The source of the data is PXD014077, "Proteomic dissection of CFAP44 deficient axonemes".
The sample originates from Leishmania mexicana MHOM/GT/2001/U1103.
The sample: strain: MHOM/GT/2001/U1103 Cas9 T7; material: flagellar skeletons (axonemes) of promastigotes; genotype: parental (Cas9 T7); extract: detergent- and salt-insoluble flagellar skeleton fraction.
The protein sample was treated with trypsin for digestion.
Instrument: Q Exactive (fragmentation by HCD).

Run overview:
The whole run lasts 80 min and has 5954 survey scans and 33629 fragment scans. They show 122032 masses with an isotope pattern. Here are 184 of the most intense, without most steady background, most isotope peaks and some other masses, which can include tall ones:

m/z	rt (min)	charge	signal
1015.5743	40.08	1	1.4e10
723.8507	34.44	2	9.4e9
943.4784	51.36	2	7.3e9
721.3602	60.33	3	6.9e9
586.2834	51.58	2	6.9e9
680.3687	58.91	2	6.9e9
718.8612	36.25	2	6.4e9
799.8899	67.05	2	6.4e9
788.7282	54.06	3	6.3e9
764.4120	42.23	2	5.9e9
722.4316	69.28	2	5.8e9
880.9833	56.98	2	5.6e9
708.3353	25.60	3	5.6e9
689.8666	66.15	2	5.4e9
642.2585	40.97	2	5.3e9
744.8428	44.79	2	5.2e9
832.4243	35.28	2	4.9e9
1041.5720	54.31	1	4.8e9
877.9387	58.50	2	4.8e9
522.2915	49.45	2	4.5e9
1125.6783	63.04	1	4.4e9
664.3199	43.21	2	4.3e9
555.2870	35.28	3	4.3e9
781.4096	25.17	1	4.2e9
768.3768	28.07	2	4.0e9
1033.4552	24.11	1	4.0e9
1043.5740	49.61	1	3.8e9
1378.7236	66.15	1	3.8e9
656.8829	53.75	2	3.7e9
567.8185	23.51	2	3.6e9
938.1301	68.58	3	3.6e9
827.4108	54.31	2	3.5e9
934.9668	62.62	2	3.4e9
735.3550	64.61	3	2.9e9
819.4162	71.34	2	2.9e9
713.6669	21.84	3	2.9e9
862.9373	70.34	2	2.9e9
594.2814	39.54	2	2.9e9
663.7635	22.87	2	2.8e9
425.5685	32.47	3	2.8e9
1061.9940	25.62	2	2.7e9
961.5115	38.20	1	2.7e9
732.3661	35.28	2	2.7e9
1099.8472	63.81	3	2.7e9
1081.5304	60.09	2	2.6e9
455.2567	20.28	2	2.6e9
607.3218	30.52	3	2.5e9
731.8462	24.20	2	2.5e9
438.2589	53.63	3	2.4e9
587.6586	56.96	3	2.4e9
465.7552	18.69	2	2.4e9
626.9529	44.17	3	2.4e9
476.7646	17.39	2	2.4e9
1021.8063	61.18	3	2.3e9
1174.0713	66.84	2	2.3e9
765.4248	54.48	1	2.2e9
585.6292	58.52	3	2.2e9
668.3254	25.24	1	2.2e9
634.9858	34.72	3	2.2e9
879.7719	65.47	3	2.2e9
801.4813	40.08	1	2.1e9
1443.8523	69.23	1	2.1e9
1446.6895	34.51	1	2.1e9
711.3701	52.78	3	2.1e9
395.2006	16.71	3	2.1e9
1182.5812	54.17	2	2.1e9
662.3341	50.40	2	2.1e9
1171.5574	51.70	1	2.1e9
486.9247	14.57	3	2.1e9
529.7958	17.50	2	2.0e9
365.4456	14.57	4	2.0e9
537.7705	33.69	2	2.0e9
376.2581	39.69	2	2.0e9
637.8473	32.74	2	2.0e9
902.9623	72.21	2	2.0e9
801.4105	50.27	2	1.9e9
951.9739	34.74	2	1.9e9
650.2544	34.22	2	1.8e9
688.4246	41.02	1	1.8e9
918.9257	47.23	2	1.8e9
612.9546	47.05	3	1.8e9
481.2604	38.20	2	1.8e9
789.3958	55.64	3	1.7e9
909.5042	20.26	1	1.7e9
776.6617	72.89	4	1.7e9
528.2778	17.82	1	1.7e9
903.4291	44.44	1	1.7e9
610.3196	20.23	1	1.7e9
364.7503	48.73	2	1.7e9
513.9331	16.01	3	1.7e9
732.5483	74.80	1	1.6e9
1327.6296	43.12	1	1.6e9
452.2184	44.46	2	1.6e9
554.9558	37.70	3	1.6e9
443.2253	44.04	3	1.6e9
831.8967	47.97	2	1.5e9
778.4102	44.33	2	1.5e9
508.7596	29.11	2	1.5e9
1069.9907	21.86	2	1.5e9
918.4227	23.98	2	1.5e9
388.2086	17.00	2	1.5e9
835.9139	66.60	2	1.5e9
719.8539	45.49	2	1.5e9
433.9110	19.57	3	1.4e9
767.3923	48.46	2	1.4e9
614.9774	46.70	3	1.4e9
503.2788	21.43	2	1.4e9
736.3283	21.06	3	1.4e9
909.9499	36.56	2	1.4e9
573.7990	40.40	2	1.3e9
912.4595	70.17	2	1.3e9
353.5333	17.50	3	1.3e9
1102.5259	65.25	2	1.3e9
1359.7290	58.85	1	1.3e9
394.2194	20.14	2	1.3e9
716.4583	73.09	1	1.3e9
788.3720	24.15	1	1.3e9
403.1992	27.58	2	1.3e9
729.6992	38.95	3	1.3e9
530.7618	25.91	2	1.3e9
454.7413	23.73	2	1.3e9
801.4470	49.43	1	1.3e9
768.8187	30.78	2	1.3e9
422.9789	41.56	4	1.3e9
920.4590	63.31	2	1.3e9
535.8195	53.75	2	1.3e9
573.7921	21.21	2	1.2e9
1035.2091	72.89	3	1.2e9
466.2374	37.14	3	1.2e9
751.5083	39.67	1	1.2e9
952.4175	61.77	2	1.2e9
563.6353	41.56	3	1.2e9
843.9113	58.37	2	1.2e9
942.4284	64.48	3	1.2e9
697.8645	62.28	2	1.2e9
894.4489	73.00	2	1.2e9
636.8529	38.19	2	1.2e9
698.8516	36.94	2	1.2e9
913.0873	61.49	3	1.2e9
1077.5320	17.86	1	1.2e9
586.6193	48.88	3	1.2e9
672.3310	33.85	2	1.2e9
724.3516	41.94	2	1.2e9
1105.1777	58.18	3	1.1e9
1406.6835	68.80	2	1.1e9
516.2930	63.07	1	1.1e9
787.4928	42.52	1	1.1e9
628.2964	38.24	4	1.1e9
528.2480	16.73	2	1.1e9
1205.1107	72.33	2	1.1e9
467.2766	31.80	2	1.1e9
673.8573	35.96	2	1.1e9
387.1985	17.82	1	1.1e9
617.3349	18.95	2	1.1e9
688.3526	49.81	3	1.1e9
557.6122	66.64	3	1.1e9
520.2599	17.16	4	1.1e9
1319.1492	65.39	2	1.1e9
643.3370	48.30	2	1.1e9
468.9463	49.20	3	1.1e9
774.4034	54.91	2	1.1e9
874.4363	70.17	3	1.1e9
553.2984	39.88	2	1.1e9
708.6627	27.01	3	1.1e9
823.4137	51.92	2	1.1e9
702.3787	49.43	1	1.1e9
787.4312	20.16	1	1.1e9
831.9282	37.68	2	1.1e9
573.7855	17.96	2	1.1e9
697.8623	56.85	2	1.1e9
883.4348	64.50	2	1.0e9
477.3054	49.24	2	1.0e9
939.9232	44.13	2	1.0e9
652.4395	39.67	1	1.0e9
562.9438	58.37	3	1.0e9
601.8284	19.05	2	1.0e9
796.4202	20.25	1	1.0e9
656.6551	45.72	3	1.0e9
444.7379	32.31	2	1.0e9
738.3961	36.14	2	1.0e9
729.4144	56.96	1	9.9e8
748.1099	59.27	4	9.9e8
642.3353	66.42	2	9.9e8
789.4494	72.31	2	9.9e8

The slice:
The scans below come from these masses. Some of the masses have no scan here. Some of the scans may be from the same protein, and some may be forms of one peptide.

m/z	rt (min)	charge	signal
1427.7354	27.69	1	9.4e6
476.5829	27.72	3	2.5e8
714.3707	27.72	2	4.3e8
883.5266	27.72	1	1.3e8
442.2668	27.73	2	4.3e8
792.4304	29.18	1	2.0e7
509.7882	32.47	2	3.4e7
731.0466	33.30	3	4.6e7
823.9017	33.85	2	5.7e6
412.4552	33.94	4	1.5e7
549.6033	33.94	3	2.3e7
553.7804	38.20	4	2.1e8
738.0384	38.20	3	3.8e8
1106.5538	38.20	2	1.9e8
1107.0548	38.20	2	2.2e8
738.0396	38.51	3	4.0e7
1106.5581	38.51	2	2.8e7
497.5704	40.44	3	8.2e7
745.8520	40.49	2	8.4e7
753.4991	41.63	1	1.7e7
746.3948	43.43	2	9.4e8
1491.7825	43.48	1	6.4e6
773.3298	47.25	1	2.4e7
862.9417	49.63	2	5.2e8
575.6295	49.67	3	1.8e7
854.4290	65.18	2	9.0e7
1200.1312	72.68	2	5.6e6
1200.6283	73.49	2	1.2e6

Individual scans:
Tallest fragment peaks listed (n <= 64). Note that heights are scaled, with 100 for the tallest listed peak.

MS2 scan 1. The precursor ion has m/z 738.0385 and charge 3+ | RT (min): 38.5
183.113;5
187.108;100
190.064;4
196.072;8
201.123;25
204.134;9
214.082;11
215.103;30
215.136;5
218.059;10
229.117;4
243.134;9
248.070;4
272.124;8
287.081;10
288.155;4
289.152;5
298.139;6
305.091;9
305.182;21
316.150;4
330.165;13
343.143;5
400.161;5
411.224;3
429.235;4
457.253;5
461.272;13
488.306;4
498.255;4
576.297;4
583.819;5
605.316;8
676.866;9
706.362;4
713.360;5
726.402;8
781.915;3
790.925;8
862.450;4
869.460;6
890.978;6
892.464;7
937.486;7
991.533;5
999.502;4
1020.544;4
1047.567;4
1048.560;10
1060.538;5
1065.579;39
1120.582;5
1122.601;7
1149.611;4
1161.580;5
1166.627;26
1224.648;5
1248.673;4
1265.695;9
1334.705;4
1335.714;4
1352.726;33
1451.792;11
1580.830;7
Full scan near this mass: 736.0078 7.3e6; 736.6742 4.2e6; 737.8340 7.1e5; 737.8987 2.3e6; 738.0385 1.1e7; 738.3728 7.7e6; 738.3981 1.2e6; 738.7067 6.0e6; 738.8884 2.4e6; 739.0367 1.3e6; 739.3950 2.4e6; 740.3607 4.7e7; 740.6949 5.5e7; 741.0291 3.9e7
Proposed peptides:
1) DVGC(cam)SIEVSVTPVRHDGVTGK - 0.99
Fragment matches: internal SI-H2O = 183.113; a2 = 187.108; internal GC(cam)-CO = 190.064; internal SI = 201.123; y2 = 204.134; b2 = 215.103; internal GC(cam) = 218.059; internal EV = 229.117; internal IE = 243.134; internal C(cam)S = 248.070; b3 = 272.124; internal GC(cam)S-H2O = 287.081; y3-NH3 = 288.155; internal EVS-H2O = 298.139; internal GC(cam)S = 305.091; y3 = 305.182; internal EVS = 316.150; internal SIE = 330.165; internal SIEV = 429.235; y5 = 461.272; y6 = 576.297; y11++ = 583.819; internal PVRHD = 605.316; y13++ = 676.866; y7 = 713.360; y14++ = 726.402; y15-H2O++ = 781.915; y15++ = 790.925; y8 = 869.460; y17++ = 890.978; y19++ = 999.502; y10-H2O = 1047.567; y10-NH3 = 1048.560; y10 = 1065.579; y11-NH3 = 1149.611; y11 = 1166.627; y12-NH3 = 1248.673; y12 = 1265.695; y13-H2O = 1334.705; y13-NH3 = 1335.714; y13 = 1352.726; y14 = 1451.792; y15 = 1580.830

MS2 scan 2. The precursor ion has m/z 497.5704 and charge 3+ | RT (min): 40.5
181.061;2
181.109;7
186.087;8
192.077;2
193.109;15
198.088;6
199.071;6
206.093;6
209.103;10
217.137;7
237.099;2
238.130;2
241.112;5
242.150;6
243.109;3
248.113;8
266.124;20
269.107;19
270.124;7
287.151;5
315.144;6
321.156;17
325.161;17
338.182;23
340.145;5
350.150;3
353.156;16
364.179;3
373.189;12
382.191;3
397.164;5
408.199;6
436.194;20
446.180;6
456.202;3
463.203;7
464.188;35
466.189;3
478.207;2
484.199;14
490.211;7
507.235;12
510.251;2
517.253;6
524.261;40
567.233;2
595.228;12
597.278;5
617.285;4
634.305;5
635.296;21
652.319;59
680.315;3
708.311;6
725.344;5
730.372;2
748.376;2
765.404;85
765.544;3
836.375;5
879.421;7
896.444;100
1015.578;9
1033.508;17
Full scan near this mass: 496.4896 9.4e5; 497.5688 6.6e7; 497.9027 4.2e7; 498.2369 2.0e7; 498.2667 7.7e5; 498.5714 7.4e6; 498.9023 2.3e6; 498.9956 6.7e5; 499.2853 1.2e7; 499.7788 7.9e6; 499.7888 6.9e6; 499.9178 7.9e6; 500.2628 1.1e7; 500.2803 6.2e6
Proposed peptides:
1) GGQSGAHMIQWYR - 0.99
Fragment matches: internal AH-CO = 181.109; internal GQ = 186.087; internal AH = 209.103; internal HM-CO = 241.112; internal IQ = 242.150; b3 = 243.109; internal GAH = 266.124; internal HM = 269.107; internal QW-CO = 287.151; internal QW = 315.144; y2-NH3 = 321.156; y2 = 338.182; internal AHM = 340.145; internal WY = 350.150; internal SGAH = 353.156; internal MIQ = 373.189; internal HMI = 382.191; internal GAHM = 397.164; internal QWY = 478.207; y3-NH3 = 507.235; internal HMIQ = 510.251; y7++ = 517.253; y3 = 524.261; y4-H2O = 634.305; y4-NH3 = 635.296; y4 = 652.319; y11-NH3++ = 680.315; y5-NH3 = 748.376; y5 = 765.404; y6-NH3 = 879.421; y6 = 896.444; y7 = 1033.508

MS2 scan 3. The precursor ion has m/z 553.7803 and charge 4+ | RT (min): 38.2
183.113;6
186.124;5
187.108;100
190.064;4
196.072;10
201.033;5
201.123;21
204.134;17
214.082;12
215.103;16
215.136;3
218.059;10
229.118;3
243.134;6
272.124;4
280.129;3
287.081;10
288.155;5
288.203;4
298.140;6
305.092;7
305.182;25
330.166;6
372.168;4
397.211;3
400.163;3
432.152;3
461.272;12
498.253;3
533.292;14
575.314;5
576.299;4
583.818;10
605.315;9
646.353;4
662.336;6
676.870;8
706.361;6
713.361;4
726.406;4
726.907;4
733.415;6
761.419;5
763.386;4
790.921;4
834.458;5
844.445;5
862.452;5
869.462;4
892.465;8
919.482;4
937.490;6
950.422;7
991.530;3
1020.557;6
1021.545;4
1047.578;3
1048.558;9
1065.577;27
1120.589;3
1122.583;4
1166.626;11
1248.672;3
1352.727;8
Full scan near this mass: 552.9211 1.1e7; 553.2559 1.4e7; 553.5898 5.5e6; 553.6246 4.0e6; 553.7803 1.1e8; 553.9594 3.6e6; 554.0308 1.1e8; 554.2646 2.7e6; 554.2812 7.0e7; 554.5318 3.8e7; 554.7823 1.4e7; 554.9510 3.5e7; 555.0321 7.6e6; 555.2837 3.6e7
The same neutral mass as scan 1, in a different charge state and at about the same time. The peaks in common include scan 1's y8, y10, y11, y11++, y13, y13++, y14++ and y15++.
Proposed peptides:
1) DVGC(cam)SIEVSVTPVRHDGVTGK - 0.99
Fragment matches: internal SI-H2O = 183.113; y2-H2O = 186.124; a2 = 187.108; internal GC(cam)-CO = 190.064; internal SI = 201.123; y2 = 204.134; b2 = 215.103; internal GC(cam) = 218.059; internal EV = 229.118; internal IE = 243.134; b3 = 272.124; internal GC(cam)S-H2O = 287.081; y3-NH3 = 288.155; internal GC(cam)S = 305.092; y3 = 305.182; internal SIE = 330.166; b4 = 432.152; y5 = 461.272; y10++ = 533.292; y6 = 576.299; y11++ = 583.818; internal PVRHD = 605.315; internal PVRHDG = 662.336; y13++ = 676.870; y7 = 713.361; y14++ = 726.406; y14++ iso1 = 726.907; y15++ = 790.921; y8 = 869.462; y10-H2O = 1047.578; y10-NH3 = 1048.558; y10 = 1065.577; y11 = 1166.626; y12-NH3 = 1248.672; y13 = 1352.727

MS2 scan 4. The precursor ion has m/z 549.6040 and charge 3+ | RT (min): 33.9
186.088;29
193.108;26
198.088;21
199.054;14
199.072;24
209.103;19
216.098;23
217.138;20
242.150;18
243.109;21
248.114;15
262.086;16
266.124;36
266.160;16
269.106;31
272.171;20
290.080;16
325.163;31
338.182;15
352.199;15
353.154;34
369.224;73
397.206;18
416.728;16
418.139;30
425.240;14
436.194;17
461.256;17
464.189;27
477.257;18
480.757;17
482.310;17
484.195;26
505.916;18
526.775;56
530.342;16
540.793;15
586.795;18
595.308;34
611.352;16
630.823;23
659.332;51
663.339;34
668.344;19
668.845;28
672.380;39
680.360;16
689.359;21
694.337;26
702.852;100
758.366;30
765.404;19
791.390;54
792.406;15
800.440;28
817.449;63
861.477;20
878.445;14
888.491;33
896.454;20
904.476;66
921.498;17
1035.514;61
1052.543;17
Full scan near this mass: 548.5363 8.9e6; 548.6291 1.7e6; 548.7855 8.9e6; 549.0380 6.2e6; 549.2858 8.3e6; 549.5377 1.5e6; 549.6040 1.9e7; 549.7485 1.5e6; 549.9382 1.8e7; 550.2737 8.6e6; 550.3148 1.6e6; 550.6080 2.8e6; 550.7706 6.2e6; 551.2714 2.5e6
Compared with scan 2, this peptide measures about 156.10 Da heavier. Recurring here: scan 2's b3. Moved by the same mass, divided by the ion's charge: that scan's y3 to 680.360 (y4 here), y5 to 921.498 (y6 here), y6 to 1052.543 (y7 here), y7++ to 595.308 (y8++ here).
Proposed peptides:
1) GGQSGAHMIQWYRR - 0.99
Fragment matches: internal SGA-H2O = 198.088; internal SGA = 216.098; b3 = 243.109; internal GAH = 266.124; internal SGAH = 353.154; y6++ = 461.256; y3-NH3 = 477.257; y7++ = 526.775; y8-NH3++ = 586.795; y8++ = 595.308; y9++ = 630.823; y10++ = 659.332; y4-NH3 = 663.339; y4 = 680.360; y11-NH3++ = 694.337; y11++ = 702.852; y12-NH3++ = 758.366; y5-NH3 = 791.390; y6-NH3 = 904.476; y6 = 921.498; y7-NH3 = 1035.514; y7 = 1052.543

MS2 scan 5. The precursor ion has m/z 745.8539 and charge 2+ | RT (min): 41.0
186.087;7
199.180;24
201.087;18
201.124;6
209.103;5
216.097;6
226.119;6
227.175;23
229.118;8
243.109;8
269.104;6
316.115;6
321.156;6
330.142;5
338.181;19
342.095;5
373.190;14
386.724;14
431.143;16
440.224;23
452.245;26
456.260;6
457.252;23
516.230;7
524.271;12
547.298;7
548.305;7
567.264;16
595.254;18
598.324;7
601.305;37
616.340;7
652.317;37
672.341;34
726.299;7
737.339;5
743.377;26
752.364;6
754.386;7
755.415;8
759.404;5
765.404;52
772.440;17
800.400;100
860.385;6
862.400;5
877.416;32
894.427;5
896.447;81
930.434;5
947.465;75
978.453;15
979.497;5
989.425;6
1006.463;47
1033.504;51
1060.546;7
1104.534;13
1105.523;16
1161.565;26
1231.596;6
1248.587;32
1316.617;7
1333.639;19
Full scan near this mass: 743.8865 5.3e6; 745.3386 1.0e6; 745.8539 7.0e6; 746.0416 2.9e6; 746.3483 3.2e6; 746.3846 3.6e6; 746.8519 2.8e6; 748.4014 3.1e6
Same neutral mass as scan 2, at another charge and at about the same time. Shared peaks include scan 2's b3, y2, y3, y4, y5, y6 and y7.
Proposed peptides:
1) GGQSGAHMIQWYR - 0.99
Fragment matches: internal SGA = 216.097; b3 = 243.109; y2-NH3 = 321.156; b4 = 330.142; y2 = 338.181; internal MIQ = 373.190; y3 = 524.271; a7 = 567.264; b7 = 595.254; y4 = 652.317; b8 = 726.299; prec-NH3++ = 737.339; y5 = 765.404; y6 = 896.447; y7 = 1033.504; y8 = 1104.534; y9 = 1161.565; y10 = 1248.587
Further peaks fit a co-eluting peptide: RQVYTNDEVLDMPGVSTRR (3+, m/z 746.05): b4 = 547.298; y7 = 772.440; b7 = 877.416; b8 = 1006.463; b9 = 1105.523; b11 = 1333.639

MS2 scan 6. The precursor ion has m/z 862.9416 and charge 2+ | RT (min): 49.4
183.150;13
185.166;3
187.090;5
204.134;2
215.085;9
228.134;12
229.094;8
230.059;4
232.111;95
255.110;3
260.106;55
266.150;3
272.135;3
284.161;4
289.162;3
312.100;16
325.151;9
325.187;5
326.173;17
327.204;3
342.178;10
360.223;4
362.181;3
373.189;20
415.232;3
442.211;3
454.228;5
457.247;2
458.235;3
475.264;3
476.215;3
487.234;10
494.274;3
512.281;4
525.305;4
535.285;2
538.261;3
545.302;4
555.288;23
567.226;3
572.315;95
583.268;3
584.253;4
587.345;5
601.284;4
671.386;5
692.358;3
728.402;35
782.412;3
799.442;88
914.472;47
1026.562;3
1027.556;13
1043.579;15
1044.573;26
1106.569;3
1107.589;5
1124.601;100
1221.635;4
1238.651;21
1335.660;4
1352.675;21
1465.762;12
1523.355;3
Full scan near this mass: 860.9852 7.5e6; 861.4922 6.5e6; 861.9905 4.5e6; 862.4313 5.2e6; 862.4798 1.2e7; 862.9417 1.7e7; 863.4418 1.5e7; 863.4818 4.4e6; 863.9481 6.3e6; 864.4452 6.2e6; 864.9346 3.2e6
Proposed peptides:
1) C(cam)VLNNPIDAGVPSVNR - 0.99
Fragment matches: internal LN = 228.134; internal NN = 229.094; a2 = 232.111; b2 = 260.106; internal VPS-H2O = 266.150; y2-NH3 = 272.135; internal VPS = 284.161; y2 = 289.162; internal NPI = 325.187; internal PID = 326.173; internal VLN = 327.204; internal LNN = 342.178; b3 = 373.189; internal PIDAG = 454.228; y4-H2O = 457.247; y4-NH3 = 458.235; y4 = 475.264; b4 = 487.234; y5-NH3 = 555.288; y5 = 572.315; b5-H2O = 583.268; b5-NH3 = 584.253; b5 = 601.284; y6 = 671.386; y7 = 728.402; y8-NH3 = 782.412; y8 = 799.442; y9 = 914.472; y10 = 1027.556; y11-NH3 = 1107.589; y11 = 1124.601; y12-NH3 = 1221.635; y12 = 1238.651; y13-NH3 = 1335.660; y13 = 1352.675; y14 = 1465.762

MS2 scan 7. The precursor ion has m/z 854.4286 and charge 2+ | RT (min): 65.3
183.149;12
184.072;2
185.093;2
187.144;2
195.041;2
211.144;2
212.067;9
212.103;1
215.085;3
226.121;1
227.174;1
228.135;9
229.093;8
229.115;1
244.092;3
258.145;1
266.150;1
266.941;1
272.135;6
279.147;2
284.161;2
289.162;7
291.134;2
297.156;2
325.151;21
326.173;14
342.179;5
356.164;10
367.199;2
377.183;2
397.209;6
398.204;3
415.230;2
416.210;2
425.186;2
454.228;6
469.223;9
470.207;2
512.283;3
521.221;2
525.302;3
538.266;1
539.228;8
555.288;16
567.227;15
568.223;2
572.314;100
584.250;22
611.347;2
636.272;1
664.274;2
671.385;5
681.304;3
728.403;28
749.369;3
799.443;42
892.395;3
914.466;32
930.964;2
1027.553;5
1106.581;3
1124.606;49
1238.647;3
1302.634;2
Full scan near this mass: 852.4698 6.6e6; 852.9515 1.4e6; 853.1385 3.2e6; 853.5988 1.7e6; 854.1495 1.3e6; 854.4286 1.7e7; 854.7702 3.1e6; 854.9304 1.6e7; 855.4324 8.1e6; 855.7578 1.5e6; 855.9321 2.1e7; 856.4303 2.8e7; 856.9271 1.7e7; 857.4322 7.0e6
Relative to scan 6, this peptide measures about 17.03 Da lighter. Recurring here: that scan's y5, y6, y7, y8, y9, y10, y11 and y12. Moved by the same mass: scan 6's b3 to 356.164, b4 to 470.207, b5 to 584.250.
Proposed peptides:
1) C(pyrocam)VLNNPIDAGVPSVNR - 0.70
Fragment matches: internal PI-CO = 183.149; internal PS = 185.093; internal PI = 211.144; internal NP = 212.103; a2 = 215.085; internal LN = 228.135; internal NN = 229.093; internal DAG = 244.092; internal VPS-H2O = 266.150; y2-NH3 = 272.135; internal VPS = 284.161; y2 = 289.162; internal PID = 326.173; internal LNN = 342.179; b3 = 356.164; internal PIDA = 397.209; internal PSVN = 398.204; internal PIDAG = 454.228; b4 = 470.207; y5-NH3 = 555.288; b5-NH3 = 567.227; y5 = 572.314; b5 = 584.250; b6-NH3 = 664.274; y6 = 671.385; b6 = 681.304; y7 = 728.403; y8 = 799.443; b8-NH3 = 892.395; y9 = 914.466; y10 = 1027.553; y11 = 1124.606; y12 = 1238.647

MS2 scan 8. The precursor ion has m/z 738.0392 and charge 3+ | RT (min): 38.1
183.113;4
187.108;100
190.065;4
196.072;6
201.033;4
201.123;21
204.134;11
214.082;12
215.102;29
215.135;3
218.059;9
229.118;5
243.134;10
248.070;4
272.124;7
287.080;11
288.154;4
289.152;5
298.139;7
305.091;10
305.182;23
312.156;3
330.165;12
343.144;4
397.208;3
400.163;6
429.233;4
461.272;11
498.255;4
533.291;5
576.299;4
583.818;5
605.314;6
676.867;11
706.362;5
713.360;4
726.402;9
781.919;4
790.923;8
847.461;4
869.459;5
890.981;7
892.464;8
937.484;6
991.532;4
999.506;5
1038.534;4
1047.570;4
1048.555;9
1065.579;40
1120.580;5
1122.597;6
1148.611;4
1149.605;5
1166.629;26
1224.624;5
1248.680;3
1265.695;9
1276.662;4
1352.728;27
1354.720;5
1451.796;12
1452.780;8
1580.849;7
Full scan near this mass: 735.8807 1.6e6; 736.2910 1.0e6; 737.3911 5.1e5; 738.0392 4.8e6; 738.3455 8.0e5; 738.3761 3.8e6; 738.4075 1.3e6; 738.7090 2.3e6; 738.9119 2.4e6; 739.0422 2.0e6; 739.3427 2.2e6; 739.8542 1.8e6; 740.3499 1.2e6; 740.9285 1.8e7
The same precursor as scan 1 and at about the same time. Shared peaks include scan 1's y13, y13++, y14, y14++, y15, y15++, y17++ and y19++.
Proposed peptides:
1) DVGC(cam)SIEVSVTPVRHDGVTGK - 0.99
Fragment matches: internal SI-H2O = 183.113; a2 = 187.108; internal GC(cam)-CO = 190.065; internal SI = 201.123; y2 = 204.134; b2 = 215.102; internal GC(cam) = 218.059; internal EV = 229.118; internal IE = 243.134; internal C(cam)S = 248.070; b3 = 272.124; internal GC(cam)S-H2O = 287.080; y3-NH3 = 288.154; internal GC(cam)S = 305.091; y3 = 305.182; internal SIE-H2O = 312.156; internal SIE = 330.165; internal SIEV = 429.233; y5 = 461.272; y10++ = 533.291; y6 = 576.299; y11++ = 583.818; internal PVRHD = 605.314; y13++ = 676.867; y7 = 713.360; y14++ = 726.402; y15-H2O++ = 781.919; y15++ = 790.923; y16++ = 847.461; y8 = 869.459; y17++ = 890.981; y19++ = 999.506; y10-H2O = 1047.570; y10-NH3 = 1048.555; y10 = 1065.579; y11-H2O = 1148.611; y11-NH3 = 1149.605; y11 = 1166.629; y12-NH3 = 1248.680; y12 = 1265.695; y13 = 1352.728; y14 = 1451.796; y15 = 1580.849

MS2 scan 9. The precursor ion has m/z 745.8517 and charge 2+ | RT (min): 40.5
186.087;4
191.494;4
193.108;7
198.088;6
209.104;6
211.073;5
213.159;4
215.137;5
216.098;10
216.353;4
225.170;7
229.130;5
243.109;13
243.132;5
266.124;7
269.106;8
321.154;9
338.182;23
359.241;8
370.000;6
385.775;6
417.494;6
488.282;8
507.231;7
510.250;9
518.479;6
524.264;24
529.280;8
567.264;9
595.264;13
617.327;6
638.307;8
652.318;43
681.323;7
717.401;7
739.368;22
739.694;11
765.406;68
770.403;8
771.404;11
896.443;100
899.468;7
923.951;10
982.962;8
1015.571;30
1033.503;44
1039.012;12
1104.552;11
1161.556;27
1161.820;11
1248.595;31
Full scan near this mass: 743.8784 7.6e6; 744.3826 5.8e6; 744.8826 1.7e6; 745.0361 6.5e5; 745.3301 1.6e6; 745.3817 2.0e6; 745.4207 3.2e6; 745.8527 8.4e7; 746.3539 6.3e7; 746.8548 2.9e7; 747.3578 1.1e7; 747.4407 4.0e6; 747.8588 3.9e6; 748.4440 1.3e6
Same neutral mass as scan 2, in a different charge state and at about the same time. Shared peaks include scan 2's b3, y2, y3, y4, y5, y6 and y7.
Proposed peptides:
1) GGQSGAHMIQWYR - 0.99
Fragment matches: internal GQ = 186.087; internal QS-H2O = 198.088; internal AH = 209.104; internal QS = 216.098; b3 = 243.109; internal GAH = 266.124; internal HM = 269.106; y2-NH3 = 321.154; y2 = 338.182; y3-NH3 = 507.231; internal HMIQ = 510.250; y3 = 524.264; a7 = 567.264; b7 = 595.264; y4 = 652.318; y5 = 765.406; y6 = 896.443; y7 = 1033.503; y8 = 1104.552; y9 = 1161.556; y10 = 1248.595

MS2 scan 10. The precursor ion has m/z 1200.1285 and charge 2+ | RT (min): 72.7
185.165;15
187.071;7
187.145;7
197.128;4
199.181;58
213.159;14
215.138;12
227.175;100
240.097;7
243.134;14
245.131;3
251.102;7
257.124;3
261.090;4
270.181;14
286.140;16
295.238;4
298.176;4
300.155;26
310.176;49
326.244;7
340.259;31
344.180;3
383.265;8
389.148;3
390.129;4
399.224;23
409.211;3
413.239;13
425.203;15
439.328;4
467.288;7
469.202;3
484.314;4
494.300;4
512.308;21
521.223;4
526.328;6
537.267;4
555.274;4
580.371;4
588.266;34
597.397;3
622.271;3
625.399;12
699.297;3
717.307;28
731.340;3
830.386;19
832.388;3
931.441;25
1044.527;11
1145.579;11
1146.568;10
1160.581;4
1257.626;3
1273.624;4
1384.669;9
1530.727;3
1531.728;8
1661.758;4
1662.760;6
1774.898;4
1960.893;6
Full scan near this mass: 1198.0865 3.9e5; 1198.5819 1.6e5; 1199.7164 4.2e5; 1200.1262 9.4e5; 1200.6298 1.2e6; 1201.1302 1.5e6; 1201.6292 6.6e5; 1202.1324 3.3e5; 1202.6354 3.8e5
Proposed peptides:
1) LIIVGELMEQQTLTLEYDYK - 0.99
Fragment matches: internal IV-CO = 185.165; internal GE = 187.071; internal TL-CO = 187.145; internal TL-H2O = 197.128; a2 = 199.181; internal IV = 213.159; internal TL = 215.138; b2 = 227.175; internal EL = 243.134; internal LM = 245.131; internal QQ = 257.124; internal ME = 261.090; internal IVG = 270.181; internal VGE = 286.140; internal GEL = 300.155; y2 = 310.176; internal IIV = 326.244; b3 = 340.259; internal TLE = 344.180; internal IIVG = 383.265; internal MEQ = 389.148; internal IVGE = 399.224; y3 = 425.203; b4 = 439.328; internal LEYD = 521.223; y4 = 588.266; a6 = 597.397; b6 = 625.399; y5-H2O = 699.297; y5 = 717.307; y6 = 830.386; y7 = 931.441; y8 = 1044.527; y9 = 1145.579; y10 = 1273.624; y11-NH3 = 1384.669; y12 = 1530.727; y13 = 1661.758; y13 iso1 = 1662.760; y16 = 1960.893

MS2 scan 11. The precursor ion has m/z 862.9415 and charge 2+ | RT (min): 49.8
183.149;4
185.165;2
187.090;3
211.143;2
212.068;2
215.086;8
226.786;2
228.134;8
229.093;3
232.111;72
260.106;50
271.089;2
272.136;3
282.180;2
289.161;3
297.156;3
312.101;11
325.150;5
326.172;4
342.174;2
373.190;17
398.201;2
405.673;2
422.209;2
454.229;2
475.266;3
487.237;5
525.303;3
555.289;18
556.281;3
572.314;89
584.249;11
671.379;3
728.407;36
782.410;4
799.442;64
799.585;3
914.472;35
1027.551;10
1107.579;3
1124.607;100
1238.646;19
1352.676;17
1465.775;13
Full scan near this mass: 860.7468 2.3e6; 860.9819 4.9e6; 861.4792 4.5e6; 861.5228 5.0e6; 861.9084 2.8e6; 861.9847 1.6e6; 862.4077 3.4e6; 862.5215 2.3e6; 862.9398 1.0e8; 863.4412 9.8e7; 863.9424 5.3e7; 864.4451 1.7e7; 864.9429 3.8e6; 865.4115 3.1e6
The same precursor as scan 6 and at about the same time. The peaks in common include that scan's y6, y7, y8, y9, y10, y11, y12 and y14.
Proposed peptides:
1) C(cam)VLNNPIDAGVPSVNR - 0.99
Fragment matches: internal PI-CO = 183.149; internal PI = 211.143; internal LN = 228.134; internal NN = 229.093; a2 = 232.111; b2 = 260.106; y2-NH3 = 272.136; y2 = 289.161; internal PID = 326.172; internal LNN = 342.174; b3 = 373.190; internal PSVN = 398.201; internal PIDAG = 454.229; y4 = 475.266; b4 = 487.237; y5-NH3 = 555.289; y5 = 572.314; b5-NH3 = 584.249; y6 = 671.379; y7 = 728.407; y8-NH3 = 782.410; y8 = 799.442; y9 = 914.472; y10 = 1027.551; y11-NH3 = 1107.579; y11 = 1124.607; y12 = 1238.646; y14 = 1465.775

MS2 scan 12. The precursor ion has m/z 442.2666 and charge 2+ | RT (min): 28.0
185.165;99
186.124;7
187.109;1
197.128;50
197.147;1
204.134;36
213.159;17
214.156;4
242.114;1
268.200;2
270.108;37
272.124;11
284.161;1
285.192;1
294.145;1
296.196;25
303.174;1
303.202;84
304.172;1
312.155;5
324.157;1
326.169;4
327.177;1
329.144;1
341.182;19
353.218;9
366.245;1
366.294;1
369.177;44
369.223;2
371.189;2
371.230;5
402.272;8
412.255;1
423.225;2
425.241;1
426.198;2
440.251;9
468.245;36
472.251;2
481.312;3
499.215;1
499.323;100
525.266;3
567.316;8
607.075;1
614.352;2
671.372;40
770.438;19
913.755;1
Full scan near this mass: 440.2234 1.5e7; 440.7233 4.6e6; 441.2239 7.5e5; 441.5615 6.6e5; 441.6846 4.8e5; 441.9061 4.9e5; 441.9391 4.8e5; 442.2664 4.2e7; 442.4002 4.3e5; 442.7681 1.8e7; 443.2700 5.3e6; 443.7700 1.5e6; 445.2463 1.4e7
Proposed peptides:
1) IVGDPVVGK - 0.99
Fragment matches: a2 = 185.165; y2-H2O = 186.124; y2-NH3 = 187.109; internal PV = 197.128; y2 = 204.134; b2 = 213.159; internal GDP = 270.108; internal VGD = 272.124; y3-H2O = 285.192; internal PVV = 296.196; y3 = 303.202; internal DPV = 312.155; internal PVVG = 353.218; internal VGDP = 369.177; y4 = 402.272; y5 = 499.323; y6 = 614.352; y7 = 671.372; y8 = 770.438

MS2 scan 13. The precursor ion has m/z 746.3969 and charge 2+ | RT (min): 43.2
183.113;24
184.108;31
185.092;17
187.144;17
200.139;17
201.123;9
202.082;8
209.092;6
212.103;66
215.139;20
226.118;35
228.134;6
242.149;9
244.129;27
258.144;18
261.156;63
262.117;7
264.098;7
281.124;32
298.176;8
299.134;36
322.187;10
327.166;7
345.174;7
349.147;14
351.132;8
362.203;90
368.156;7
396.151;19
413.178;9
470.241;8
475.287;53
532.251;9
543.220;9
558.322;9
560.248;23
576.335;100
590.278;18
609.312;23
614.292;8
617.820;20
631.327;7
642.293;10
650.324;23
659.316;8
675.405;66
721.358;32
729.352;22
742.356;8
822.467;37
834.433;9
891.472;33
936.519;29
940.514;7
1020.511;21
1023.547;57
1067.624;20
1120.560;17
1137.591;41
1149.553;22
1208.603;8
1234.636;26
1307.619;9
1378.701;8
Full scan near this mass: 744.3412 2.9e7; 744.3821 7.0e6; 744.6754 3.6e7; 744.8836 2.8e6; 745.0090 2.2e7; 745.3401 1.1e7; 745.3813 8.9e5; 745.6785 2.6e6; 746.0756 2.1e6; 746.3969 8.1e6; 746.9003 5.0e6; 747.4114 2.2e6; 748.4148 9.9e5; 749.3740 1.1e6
Proposed peptides:
1) IGSPNSNFVTLTNK - 0.98
Fragment matches: internal VT-H2O = 183.113; internal PN-CO = 184.108; internal SP = 185.092; internal TL-CO = 187.144; internal VT = 201.123; internal NS = 202.082; internal PN = 212.103; internal TL = 215.139; y2-NH3 = 244.129; b3 = 258.144; y2 = 261.156; internal NF = 262.117; internal SPN-H2O = 281.124; internal SPN = 299.134; y3-NH3 = 345.174; y3 = 362.203; internal PNSN = 413.178; y4 = 475.287; y5-H2O = 558.322; internal PNSNF = 560.248; y5 = 576.335; y11-NH3++ = 609.312; y11++ = 617.820; internal PNSNFV = 659.316; y6 = 675.405; y7 = 822.467; y8 = 936.519; y9 = 1023.547; y10-NH3 = 1120.560; y10 = 1137.591; y11 = 1234.636; y13 = 1378.701

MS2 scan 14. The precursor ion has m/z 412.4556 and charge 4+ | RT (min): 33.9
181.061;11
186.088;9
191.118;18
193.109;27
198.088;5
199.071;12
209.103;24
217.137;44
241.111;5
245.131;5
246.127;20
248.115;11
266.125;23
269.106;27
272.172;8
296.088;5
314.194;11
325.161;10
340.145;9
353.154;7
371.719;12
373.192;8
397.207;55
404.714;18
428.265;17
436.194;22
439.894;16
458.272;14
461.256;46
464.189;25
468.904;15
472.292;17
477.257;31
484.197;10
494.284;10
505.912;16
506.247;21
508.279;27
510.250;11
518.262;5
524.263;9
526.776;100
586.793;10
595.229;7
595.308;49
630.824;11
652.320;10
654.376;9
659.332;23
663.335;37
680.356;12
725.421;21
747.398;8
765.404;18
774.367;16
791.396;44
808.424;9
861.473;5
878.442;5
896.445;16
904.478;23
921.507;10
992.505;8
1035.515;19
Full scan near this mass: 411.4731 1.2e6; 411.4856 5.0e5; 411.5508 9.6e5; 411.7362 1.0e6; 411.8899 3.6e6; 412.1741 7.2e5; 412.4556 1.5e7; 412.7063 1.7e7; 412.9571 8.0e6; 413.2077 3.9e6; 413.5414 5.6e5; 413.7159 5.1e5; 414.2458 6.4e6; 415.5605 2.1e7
The same neutral mass as scan 4, at another charge and at about the same time. Recurring here: that scan's y6, y6++, y7++, y8++, y9++ and y10++.
Proposed peptides:
1) GGQSGAHMIQWYRR - 0.99
Fragment matches: internal GQ = 186.088; internal AH = 209.103; internal MI-CO = 217.137; internal HM-CO = 241.111; internal MI = 245.131; internal GAH = 266.125; internal HM = 269.106; y2-NH3 = 314.194; internal AHM = 340.145; internal MIQ = 373.192; y8+++ = 397.207; y5++ = 404.714; y10+++ = 439.894; y6++ = 461.256; y11+++ = 468.904; y3-NH3 = 477.257; y3 = 494.284; internal HMIQ = 510.250; y7-NH3++ = 518.262; y7++ = 526.776; y8-NH3++ = 586.793; y8++ = 595.308; y9++ = 630.824; y10++ = 659.332; y4-NH3 = 663.335; y5-NH3 = 791.396; y5 = 808.424; y6-NH3 = 904.478; y6 = 921.507; y7-NH3 = 1035.515

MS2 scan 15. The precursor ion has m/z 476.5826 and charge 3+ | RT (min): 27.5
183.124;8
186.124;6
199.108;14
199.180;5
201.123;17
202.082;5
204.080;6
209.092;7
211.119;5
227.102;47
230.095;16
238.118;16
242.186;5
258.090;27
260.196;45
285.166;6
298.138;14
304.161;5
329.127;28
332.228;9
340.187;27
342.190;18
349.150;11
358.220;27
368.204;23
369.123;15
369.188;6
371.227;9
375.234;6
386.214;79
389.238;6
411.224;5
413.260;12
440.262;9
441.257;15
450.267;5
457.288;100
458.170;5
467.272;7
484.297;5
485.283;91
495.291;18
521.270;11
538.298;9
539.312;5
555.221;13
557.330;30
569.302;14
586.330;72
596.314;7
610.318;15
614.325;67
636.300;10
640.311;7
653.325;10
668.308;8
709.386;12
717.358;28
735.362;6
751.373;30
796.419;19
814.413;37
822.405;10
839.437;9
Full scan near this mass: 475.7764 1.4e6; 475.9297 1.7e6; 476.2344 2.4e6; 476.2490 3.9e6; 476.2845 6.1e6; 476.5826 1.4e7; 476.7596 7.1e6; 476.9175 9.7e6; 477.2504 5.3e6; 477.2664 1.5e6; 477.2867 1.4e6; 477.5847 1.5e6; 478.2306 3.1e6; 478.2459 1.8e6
Proposed peptides:
1) RAGTVEPC(cam)APELK - 0.99
Fragment matches: b2-NH3 = 211.119; y2-H2O = 242.186; y2 = 260.196; b3 = 285.166; internal APE = 298.138; internal PC(cam)A = 329.127; internal PEL = 340.187; a4 = 358.220; b4-H2O = 368.204; b4-NH3 = 369.188; y3-H2O = 371.227; b4 = 386.214; y3 = 389.238; internal APEL = 411.224; a5 = 457.288; internal EPC(cam)A = 458.170; b5-H2O = 467.272; b5 = 485.283; internal PC(cam)APE = 555.221; y5 = 557.330; a6 = 586.330; b6-H2O = 596.314; b6 = 614.325; internal PC(cam)APEL = 668.308; y6 = 717.358; y7 = 814.413

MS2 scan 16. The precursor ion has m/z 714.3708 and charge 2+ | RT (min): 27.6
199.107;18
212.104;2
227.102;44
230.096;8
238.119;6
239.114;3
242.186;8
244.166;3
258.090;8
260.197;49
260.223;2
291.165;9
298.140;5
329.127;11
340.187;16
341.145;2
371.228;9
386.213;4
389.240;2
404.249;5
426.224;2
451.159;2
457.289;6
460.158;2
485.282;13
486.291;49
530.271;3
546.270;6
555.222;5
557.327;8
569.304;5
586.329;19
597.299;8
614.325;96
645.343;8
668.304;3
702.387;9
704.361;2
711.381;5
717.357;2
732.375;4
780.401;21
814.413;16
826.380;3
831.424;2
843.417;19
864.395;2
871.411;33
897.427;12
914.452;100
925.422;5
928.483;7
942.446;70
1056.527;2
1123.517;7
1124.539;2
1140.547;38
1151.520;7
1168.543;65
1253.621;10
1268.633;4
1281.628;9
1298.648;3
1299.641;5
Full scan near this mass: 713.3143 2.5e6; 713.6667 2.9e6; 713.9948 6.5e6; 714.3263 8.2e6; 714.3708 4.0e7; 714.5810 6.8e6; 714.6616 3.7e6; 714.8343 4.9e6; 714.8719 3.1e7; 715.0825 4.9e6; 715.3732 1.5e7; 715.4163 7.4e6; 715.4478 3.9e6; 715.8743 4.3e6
Same neutral mass as scan 15, at another charge and at about the same time. The peaks in common include that scan's b4, b5, b6, y2, y3, y5, y6 and y7.
Proposed peptides:
1) RAGTVEPC(cam)APELK - 0.99
Fragment matches: internal EP-CO = 199.107; internal EP = 227.102; internal PC(cam)-CO = 230.096; y2-H2O = 242.186; internal PC(cam) = 258.090; y2 = 260.197; internal APE = 298.140; internal PC(cam)A = 329.127; internal PEL = 340.187; y3-H2O = 371.228; b4 = 386.213; y3 = 389.240; a5 = 457.289; b5 = 485.282; y4 = 486.291; internal PC(cam)APE = 555.222; y5 = 557.327; a6 = 586.329; b6-NH3 = 597.299; b6 = 614.325; internal PC(cam)APEL = 668.304; b7 = 711.381; y6 = 717.357; y7 = 814.413; a8 = 843.417; b8 = 871.411; a9 = 914.452; b9-NH3 = 925.422; b9 = 942.446; a11 = 1140.547; b11-NH3 = 1151.520; b11 = 1168.543; y12-H2O = 1253.621; b12 = 1281.628

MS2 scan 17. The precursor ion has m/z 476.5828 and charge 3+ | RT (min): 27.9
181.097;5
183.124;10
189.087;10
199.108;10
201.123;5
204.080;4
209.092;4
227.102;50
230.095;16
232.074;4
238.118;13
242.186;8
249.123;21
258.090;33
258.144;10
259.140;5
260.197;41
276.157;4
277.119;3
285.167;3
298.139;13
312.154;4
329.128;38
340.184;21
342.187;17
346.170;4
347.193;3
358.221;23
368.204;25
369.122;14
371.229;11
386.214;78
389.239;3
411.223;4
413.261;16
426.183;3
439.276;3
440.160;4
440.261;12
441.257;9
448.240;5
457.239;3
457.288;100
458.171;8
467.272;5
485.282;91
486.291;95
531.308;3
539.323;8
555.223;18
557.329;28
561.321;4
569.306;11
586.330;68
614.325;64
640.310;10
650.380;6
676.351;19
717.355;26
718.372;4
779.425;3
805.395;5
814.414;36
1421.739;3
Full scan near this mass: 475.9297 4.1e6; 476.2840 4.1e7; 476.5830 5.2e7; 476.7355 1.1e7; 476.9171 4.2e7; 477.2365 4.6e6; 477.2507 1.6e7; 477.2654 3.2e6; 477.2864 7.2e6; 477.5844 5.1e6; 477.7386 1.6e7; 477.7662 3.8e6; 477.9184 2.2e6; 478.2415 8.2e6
Same neutral mass as scan 16, in a different charge state and at about the same time. Shared peaks include scan 16's b5, b6, y2, y3, y4, y5, y6 and y7.
Proposed peptides:
1) RAGTVEPC(cam)APELK - 0.99
Fragment matches: internal EP-CO = 199.108; internal TV = 201.123; internal C(cam)A-CO = 204.080; internal EP-H2O = 209.092; internal EP = 227.102; internal PC(cam)-CO = 230.095; internal C(cam)A = 232.074; y2-H2O = 242.186; internal PC(cam) = 258.090; internal GTV = 258.144; y2 = 260.197; b3 = 285.167; internal APE = 298.139; internal PC(cam)A = 329.128; internal PEL = 340.184; a4 = 358.221; b4-H2O = 368.204; y3-H2O = 371.229; b4 = 386.214; y3 = 389.239; internal APEL = 411.223; internal PC(cam)AP = 426.183; a5 = 457.288; internal EPC(cam)A = 458.171; b5-H2O = 467.272; b5 = 485.282; y4 = 486.291; y5-H2O = 539.323; internal PC(cam)APE = 555.223; y5 = 557.329; a6 = 586.330; b6 = 614.325; y6 = 717.355; y7 = 814.414

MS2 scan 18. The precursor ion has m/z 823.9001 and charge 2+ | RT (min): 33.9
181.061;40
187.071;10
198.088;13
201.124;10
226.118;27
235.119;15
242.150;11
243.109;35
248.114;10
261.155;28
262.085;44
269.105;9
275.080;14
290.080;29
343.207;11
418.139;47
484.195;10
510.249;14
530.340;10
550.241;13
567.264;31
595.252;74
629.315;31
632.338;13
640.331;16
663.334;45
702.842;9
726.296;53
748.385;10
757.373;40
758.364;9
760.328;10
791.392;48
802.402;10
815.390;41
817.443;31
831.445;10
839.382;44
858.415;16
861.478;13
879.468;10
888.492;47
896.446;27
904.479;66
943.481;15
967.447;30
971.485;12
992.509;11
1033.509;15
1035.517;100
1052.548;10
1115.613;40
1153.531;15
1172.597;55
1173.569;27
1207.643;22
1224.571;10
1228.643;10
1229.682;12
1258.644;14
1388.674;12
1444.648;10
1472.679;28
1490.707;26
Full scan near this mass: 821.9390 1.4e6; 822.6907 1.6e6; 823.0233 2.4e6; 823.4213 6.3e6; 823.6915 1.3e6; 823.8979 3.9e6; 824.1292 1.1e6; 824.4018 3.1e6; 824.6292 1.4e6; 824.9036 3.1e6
The same neutral mass as scan 4, in a different charge state and at about the same time. Shared peaks include scan 4's b3, y7 and y11++.
Proposed peptides:
1) GGQSGAHMIQWYRR - 0.99
Fragment matches: internal IQ = 242.150; b3 = 243.109; internal HM = 269.105; internal HMIQ = 510.249; a7 = 567.264; b7 = 595.252; y4-NH3 = 663.334; y11++ = 702.842; b8 = 726.296; y12-NH3++ = 758.364; y5-NH3 = 791.392; prec-NH3++ = 815.390; b9 = 839.382; y6-NH3 = 904.479; b10 = 967.447; y7-NH3 = 1035.517; y7 = 1052.548; b11 = 1153.531; y8-NH3 = 1172.597; b13 = 1472.679

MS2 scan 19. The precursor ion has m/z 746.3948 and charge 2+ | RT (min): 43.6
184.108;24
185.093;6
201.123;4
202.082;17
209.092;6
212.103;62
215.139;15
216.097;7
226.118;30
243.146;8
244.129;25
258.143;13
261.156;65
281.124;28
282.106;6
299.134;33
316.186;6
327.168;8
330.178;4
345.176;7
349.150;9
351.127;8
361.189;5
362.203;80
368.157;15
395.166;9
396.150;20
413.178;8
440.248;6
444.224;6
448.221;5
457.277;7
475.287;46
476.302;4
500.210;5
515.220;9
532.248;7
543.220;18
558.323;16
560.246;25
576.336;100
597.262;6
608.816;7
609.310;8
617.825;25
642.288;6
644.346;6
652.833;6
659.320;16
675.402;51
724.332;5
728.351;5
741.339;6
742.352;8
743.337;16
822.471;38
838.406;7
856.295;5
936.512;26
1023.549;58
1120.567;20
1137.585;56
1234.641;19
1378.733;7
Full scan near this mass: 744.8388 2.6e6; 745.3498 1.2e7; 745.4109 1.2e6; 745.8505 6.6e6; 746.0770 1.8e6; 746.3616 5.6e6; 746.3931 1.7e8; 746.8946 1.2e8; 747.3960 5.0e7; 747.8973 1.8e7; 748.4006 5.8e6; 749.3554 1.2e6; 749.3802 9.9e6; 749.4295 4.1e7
Same precursor as scan 13 and at about the same time. The peaks in common include scan 13's y5, y6, y7, y8, y9, y10, y11 and y11++.
Proposed peptides:
1) IGSPNSNFVTLTNK - 0.99
Fragment matches: internal PN-CO = 184.108; internal SP = 185.093; internal VT = 201.123; internal NS = 202.082; internal PN = 212.103; internal TL = 215.139; internal TN = 216.097; y2-H2O = 243.146; y2-NH3 = 244.129; b3 = 258.143; y2 = 261.156; internal SPN-H2O = 281.124; internal SPN = 299.134; internal TLT = 316.186; y3-NH3 = 345.176; internal SNF = 349.150; internal NFV = 361.189; y3 = 362.203; internal PNSN = 413.178; internal SNFV = 448.221; y4-H2O = 457.277; y4 = 475.287; y5-H2O = 558.323; internal PNSNF = 560.246; y5 = 576.336; y11-H2O++ = 608.816; y11-NH3++ = 609.310; y11++ = 617.825; y12-NH3++ = 652.833; y6 = 675.402; y7 = 822.471; y8 = 936.512; y9 = 1023.549; y10-NH3 = 1120.567; y10 = 1137.585; y11 = 1234.641

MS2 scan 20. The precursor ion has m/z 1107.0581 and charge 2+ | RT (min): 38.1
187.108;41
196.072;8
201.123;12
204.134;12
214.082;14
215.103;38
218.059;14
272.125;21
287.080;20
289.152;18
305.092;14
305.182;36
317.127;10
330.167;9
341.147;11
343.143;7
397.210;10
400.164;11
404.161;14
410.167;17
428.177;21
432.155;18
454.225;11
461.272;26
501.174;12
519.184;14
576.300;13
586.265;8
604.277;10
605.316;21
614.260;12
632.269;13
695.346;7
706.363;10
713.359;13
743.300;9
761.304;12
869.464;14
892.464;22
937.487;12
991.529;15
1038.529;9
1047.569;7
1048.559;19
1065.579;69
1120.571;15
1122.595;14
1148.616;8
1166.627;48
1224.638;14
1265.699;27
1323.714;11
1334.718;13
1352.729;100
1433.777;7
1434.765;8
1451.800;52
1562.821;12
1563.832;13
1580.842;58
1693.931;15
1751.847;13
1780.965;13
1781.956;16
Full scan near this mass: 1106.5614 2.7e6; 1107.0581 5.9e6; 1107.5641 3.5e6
Proposed peptides:
1) DVGC(cam)SIEVSVTPVRHDGVTGK with an M+1 precursor - 0.99
Fragment matches: a2 = 187.108; internal SI = 201.123; y2 = 204.134; b2 = 215.103; internal GC(cam) = 218.059; b3 = 272.125; internal GC(cam)S-H2O = 287.080; internal GC(cam)S = 305.092; y3 = 305.182; internal VGC(cam) = 317.127; internal SIE = 330.167; a4 = 404.161; b4 = 432.155; y5 = 461.272; b5-H2O = 501.174; b5 = 519.184; y6 = 576.300; a6 = 604.277; internal PVRHD = 605.316; b6-H2O = 614.260; b6 = 632.269; y7-H2O = 695.346; y7 = 713.359; b7-H2O = 743.300; y8 = 869.464; y10-H2O = 1047.569; y10-NH3 = 1048.559; y10 = 1065.579; y11-H2O = 1148.616; y11 = 1166.627; y12 = 1265.699; y13-H2O = 1334.718; y13 = 1352.729; y14-H2O = 1433.777; y14-NH3 = 1434.765; y14 = 1451.800; y15-H2O = 1562.821; y15-H2O iso1 = 1563.832; y15 = 1580.842; y16 = 1693.931; b16 = 1751.847; y17 = 1780.965; y17 iso1 = 1781.956

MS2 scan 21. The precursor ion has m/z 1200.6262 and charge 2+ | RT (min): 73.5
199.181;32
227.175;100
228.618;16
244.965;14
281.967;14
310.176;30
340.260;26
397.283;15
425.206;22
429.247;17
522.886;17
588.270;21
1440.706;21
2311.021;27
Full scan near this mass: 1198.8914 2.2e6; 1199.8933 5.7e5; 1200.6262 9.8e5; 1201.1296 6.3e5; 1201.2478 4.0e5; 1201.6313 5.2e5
Proposed peptides:
1) LIIVGELMEQQTLTLEYDYK with an M+1 precursor - 0.90
Fragment matches: a2 = 199.181; b2 = 227.175; y2 = 310.176; b3 = 340.260; y3 = 425.206; y4 = 588.270

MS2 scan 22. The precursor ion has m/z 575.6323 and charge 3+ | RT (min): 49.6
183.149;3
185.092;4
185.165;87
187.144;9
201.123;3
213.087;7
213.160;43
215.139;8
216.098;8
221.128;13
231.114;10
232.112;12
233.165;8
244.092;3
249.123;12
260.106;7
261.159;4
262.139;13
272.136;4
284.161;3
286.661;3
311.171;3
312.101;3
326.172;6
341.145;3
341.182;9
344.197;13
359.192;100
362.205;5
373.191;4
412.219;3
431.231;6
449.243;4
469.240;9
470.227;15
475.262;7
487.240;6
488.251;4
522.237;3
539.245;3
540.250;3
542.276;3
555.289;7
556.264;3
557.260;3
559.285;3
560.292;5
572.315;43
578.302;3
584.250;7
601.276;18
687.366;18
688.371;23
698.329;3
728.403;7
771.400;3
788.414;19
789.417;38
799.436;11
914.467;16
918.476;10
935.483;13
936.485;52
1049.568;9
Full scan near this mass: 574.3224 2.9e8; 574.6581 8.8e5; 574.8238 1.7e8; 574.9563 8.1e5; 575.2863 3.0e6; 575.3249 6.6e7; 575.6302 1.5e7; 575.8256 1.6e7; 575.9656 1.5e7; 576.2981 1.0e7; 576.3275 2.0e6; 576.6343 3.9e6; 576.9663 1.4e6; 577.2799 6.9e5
The same neutral mass as scan 6, at another charge and at about the same time. The peaks in common include scan 6's b2, b3, b5, y4, y5, y7, y8 and y9.
Proposed peptides:
1) C(cam)VLNNPIDAGVPSVNR - 0.99
Fragment matches: a2 = 232.112; b2 = 260.106; y2-NH3 = 272.136; y5++ = 286.661; b3 = 373.191; y4 = 475.262; y5-NH3 = 555.289; y5 = 572.315; b5-NH3 = 584.250; b5 = 601.276; b6 = 698.329; y7 = 728.403; y8 = 799.436; y9 = 914.467
Further peaks fit a co-eluting peptide: VLFTLSQPDK (2+, m/z 574.32): b2 = 213.160; y2 = 262.139; y3 = 359.192; y6 = 687.366; y7 = 788.414; y8 = 935.483

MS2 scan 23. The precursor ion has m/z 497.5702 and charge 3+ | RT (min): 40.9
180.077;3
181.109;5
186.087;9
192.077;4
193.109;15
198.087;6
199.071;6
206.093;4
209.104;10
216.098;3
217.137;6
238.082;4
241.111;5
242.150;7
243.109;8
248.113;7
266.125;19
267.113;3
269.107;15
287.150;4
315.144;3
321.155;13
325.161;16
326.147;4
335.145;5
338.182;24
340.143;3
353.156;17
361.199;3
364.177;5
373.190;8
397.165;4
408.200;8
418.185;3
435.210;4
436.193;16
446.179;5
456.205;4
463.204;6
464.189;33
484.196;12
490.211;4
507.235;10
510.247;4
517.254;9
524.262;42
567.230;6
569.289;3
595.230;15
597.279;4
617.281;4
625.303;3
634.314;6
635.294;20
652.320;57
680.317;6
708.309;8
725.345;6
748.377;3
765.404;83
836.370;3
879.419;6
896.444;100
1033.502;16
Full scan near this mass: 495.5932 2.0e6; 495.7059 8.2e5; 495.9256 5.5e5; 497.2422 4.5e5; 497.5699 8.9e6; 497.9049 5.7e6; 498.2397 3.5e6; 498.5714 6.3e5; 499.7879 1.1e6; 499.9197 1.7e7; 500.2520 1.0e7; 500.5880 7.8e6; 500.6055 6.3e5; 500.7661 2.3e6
Same neutral mass as scan 9, in a different charge state and at about the same time. The peaks in common include that scan's b3, y2, y3, y4, y5, y6 and y7.
Proposed peptides:
1) GGQSGAHMIQWYR - 0.99
Fragment matches: internal AH-CO = 181.109; internal GQ = 186.087; internal QS-H2O = 198.087; internal AH = 209.104; internal QS = 216.098; internal HM-CO = 241.111; internal IQ = 242.150; b3 = 243.109; internal GAH = 266.125; internal HM = 269.107; internal QW-CO = 287.150; internal QW = 315.144; y2-NH3 = 321.155; y2 = 338.182; internal AHM = 340.143; internal SGAH = 353.156; internal MIQ = 373.190; internal GAHM = 397.165; y3-NH3 = 507.235; internal HMIQ = 510.247; y7++ = 517.254; y3 = 524.262; y4-NH3 = 635.294; y4 = 652.320; y11-NH3++ = 680.317; y5-NH3 = 748.377; y5 = 765.404; y6-NH3 = 879.419; y6 = 896.444; y7 = 1033.502

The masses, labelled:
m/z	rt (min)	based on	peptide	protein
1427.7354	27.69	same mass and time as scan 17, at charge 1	RAGTVEPC(cam)APELK	Uncharacterized protein (E9B384)
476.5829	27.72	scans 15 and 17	RAGTVEPC(cam)APELK	Uncharacterized protein (E9B384)
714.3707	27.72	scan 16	RAGTVEPC(cam)APELK	Uncharacterized protein (E9B384)
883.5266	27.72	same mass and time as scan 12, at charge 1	IVGDPVVGK	Uncharacterized protein (E9B384)
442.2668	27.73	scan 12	IVGDPVVGK	Uncharacterized protein (E9B384)
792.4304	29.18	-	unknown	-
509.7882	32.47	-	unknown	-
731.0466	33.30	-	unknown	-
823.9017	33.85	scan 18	GGQSGAHMIQWYRR	Uncharacterized protein (E9B384)
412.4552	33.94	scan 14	GGQSGAHMIQWYRR	Uncharacterized protein (E9B384)
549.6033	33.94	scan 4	GGQSGAHMIQWYRR	Uncharacterized protein (E9B384)
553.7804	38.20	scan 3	DVGC(cam)SIEVSVTPVRHDGVTGK	Uncharacterized protein (E9B384)
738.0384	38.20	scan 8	DVGC(cam)SIEVSVTPVRHDGVTGK	Uncharacterized protein (E9B384)
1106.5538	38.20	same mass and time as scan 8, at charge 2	DVGC(cam)SIEVSVTPVRHDGVTGK	Uncharacterized protein (E9B384)
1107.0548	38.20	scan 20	DVGC(cam)SIEVSVTPVRHDGVTGK with an M+1 precursor	Uncharacterized protein (E9B384)
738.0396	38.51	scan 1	DVGC(cam)SIEVSVTPVRHDGVTGK	Uncharacterized protein (E9B384)
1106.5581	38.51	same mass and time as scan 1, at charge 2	DVGC(cam)SIEVSVTPVRHDGVTGK	Uncharacterized protein (E9B384)
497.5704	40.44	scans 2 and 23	GGQSGAHMIQWYR	Uncharacterized protein (E9B384)
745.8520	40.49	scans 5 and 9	GGQSGAHMIQWYR	Uncharacterized protein (E9B384)
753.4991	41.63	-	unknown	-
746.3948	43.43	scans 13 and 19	IGSPNSNFVTLTNK	Uncharacterized protein (E9B384)
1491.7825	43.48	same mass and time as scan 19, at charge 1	IGSPNSNFVTLTNK	Uncharacterized protein (E9B384)
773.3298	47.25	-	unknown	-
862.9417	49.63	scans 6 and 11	C(cam)VLNNPIDAGVPSVNR	Uncharacterized protein (E9B384)
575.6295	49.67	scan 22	C(cam)VLNNPIDAGVPSVNR	Uncharacterized protein (E9B384)
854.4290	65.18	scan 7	C(pyrocam)VLNNPIDAGVPSVNR (uncertain)	Uncharacterized protein (E9B384), if the peptide is right
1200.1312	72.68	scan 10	LIIVGELMEQQTLTLEYDYK	Uncharacterized protein (E9B384)
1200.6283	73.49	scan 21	LIIVGELMEQQTLTLEYDYK with an M+1 precursor	Uncharacterized protein (E9B384)

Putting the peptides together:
- Scans 1, 2, 3, 4, 5, 6, 8, 9, 10, 11, 12, 13, 14, 15, 16, 17, 18, 19, 20, 21, 22 and 23: 8 peptides of Uncharacterized protein (LMXM_31_3010, E9B384). These scans cover residues 629-678, 688-722, 728-740 and 744-752 of its 880 residues. Scan 7 may belong here too.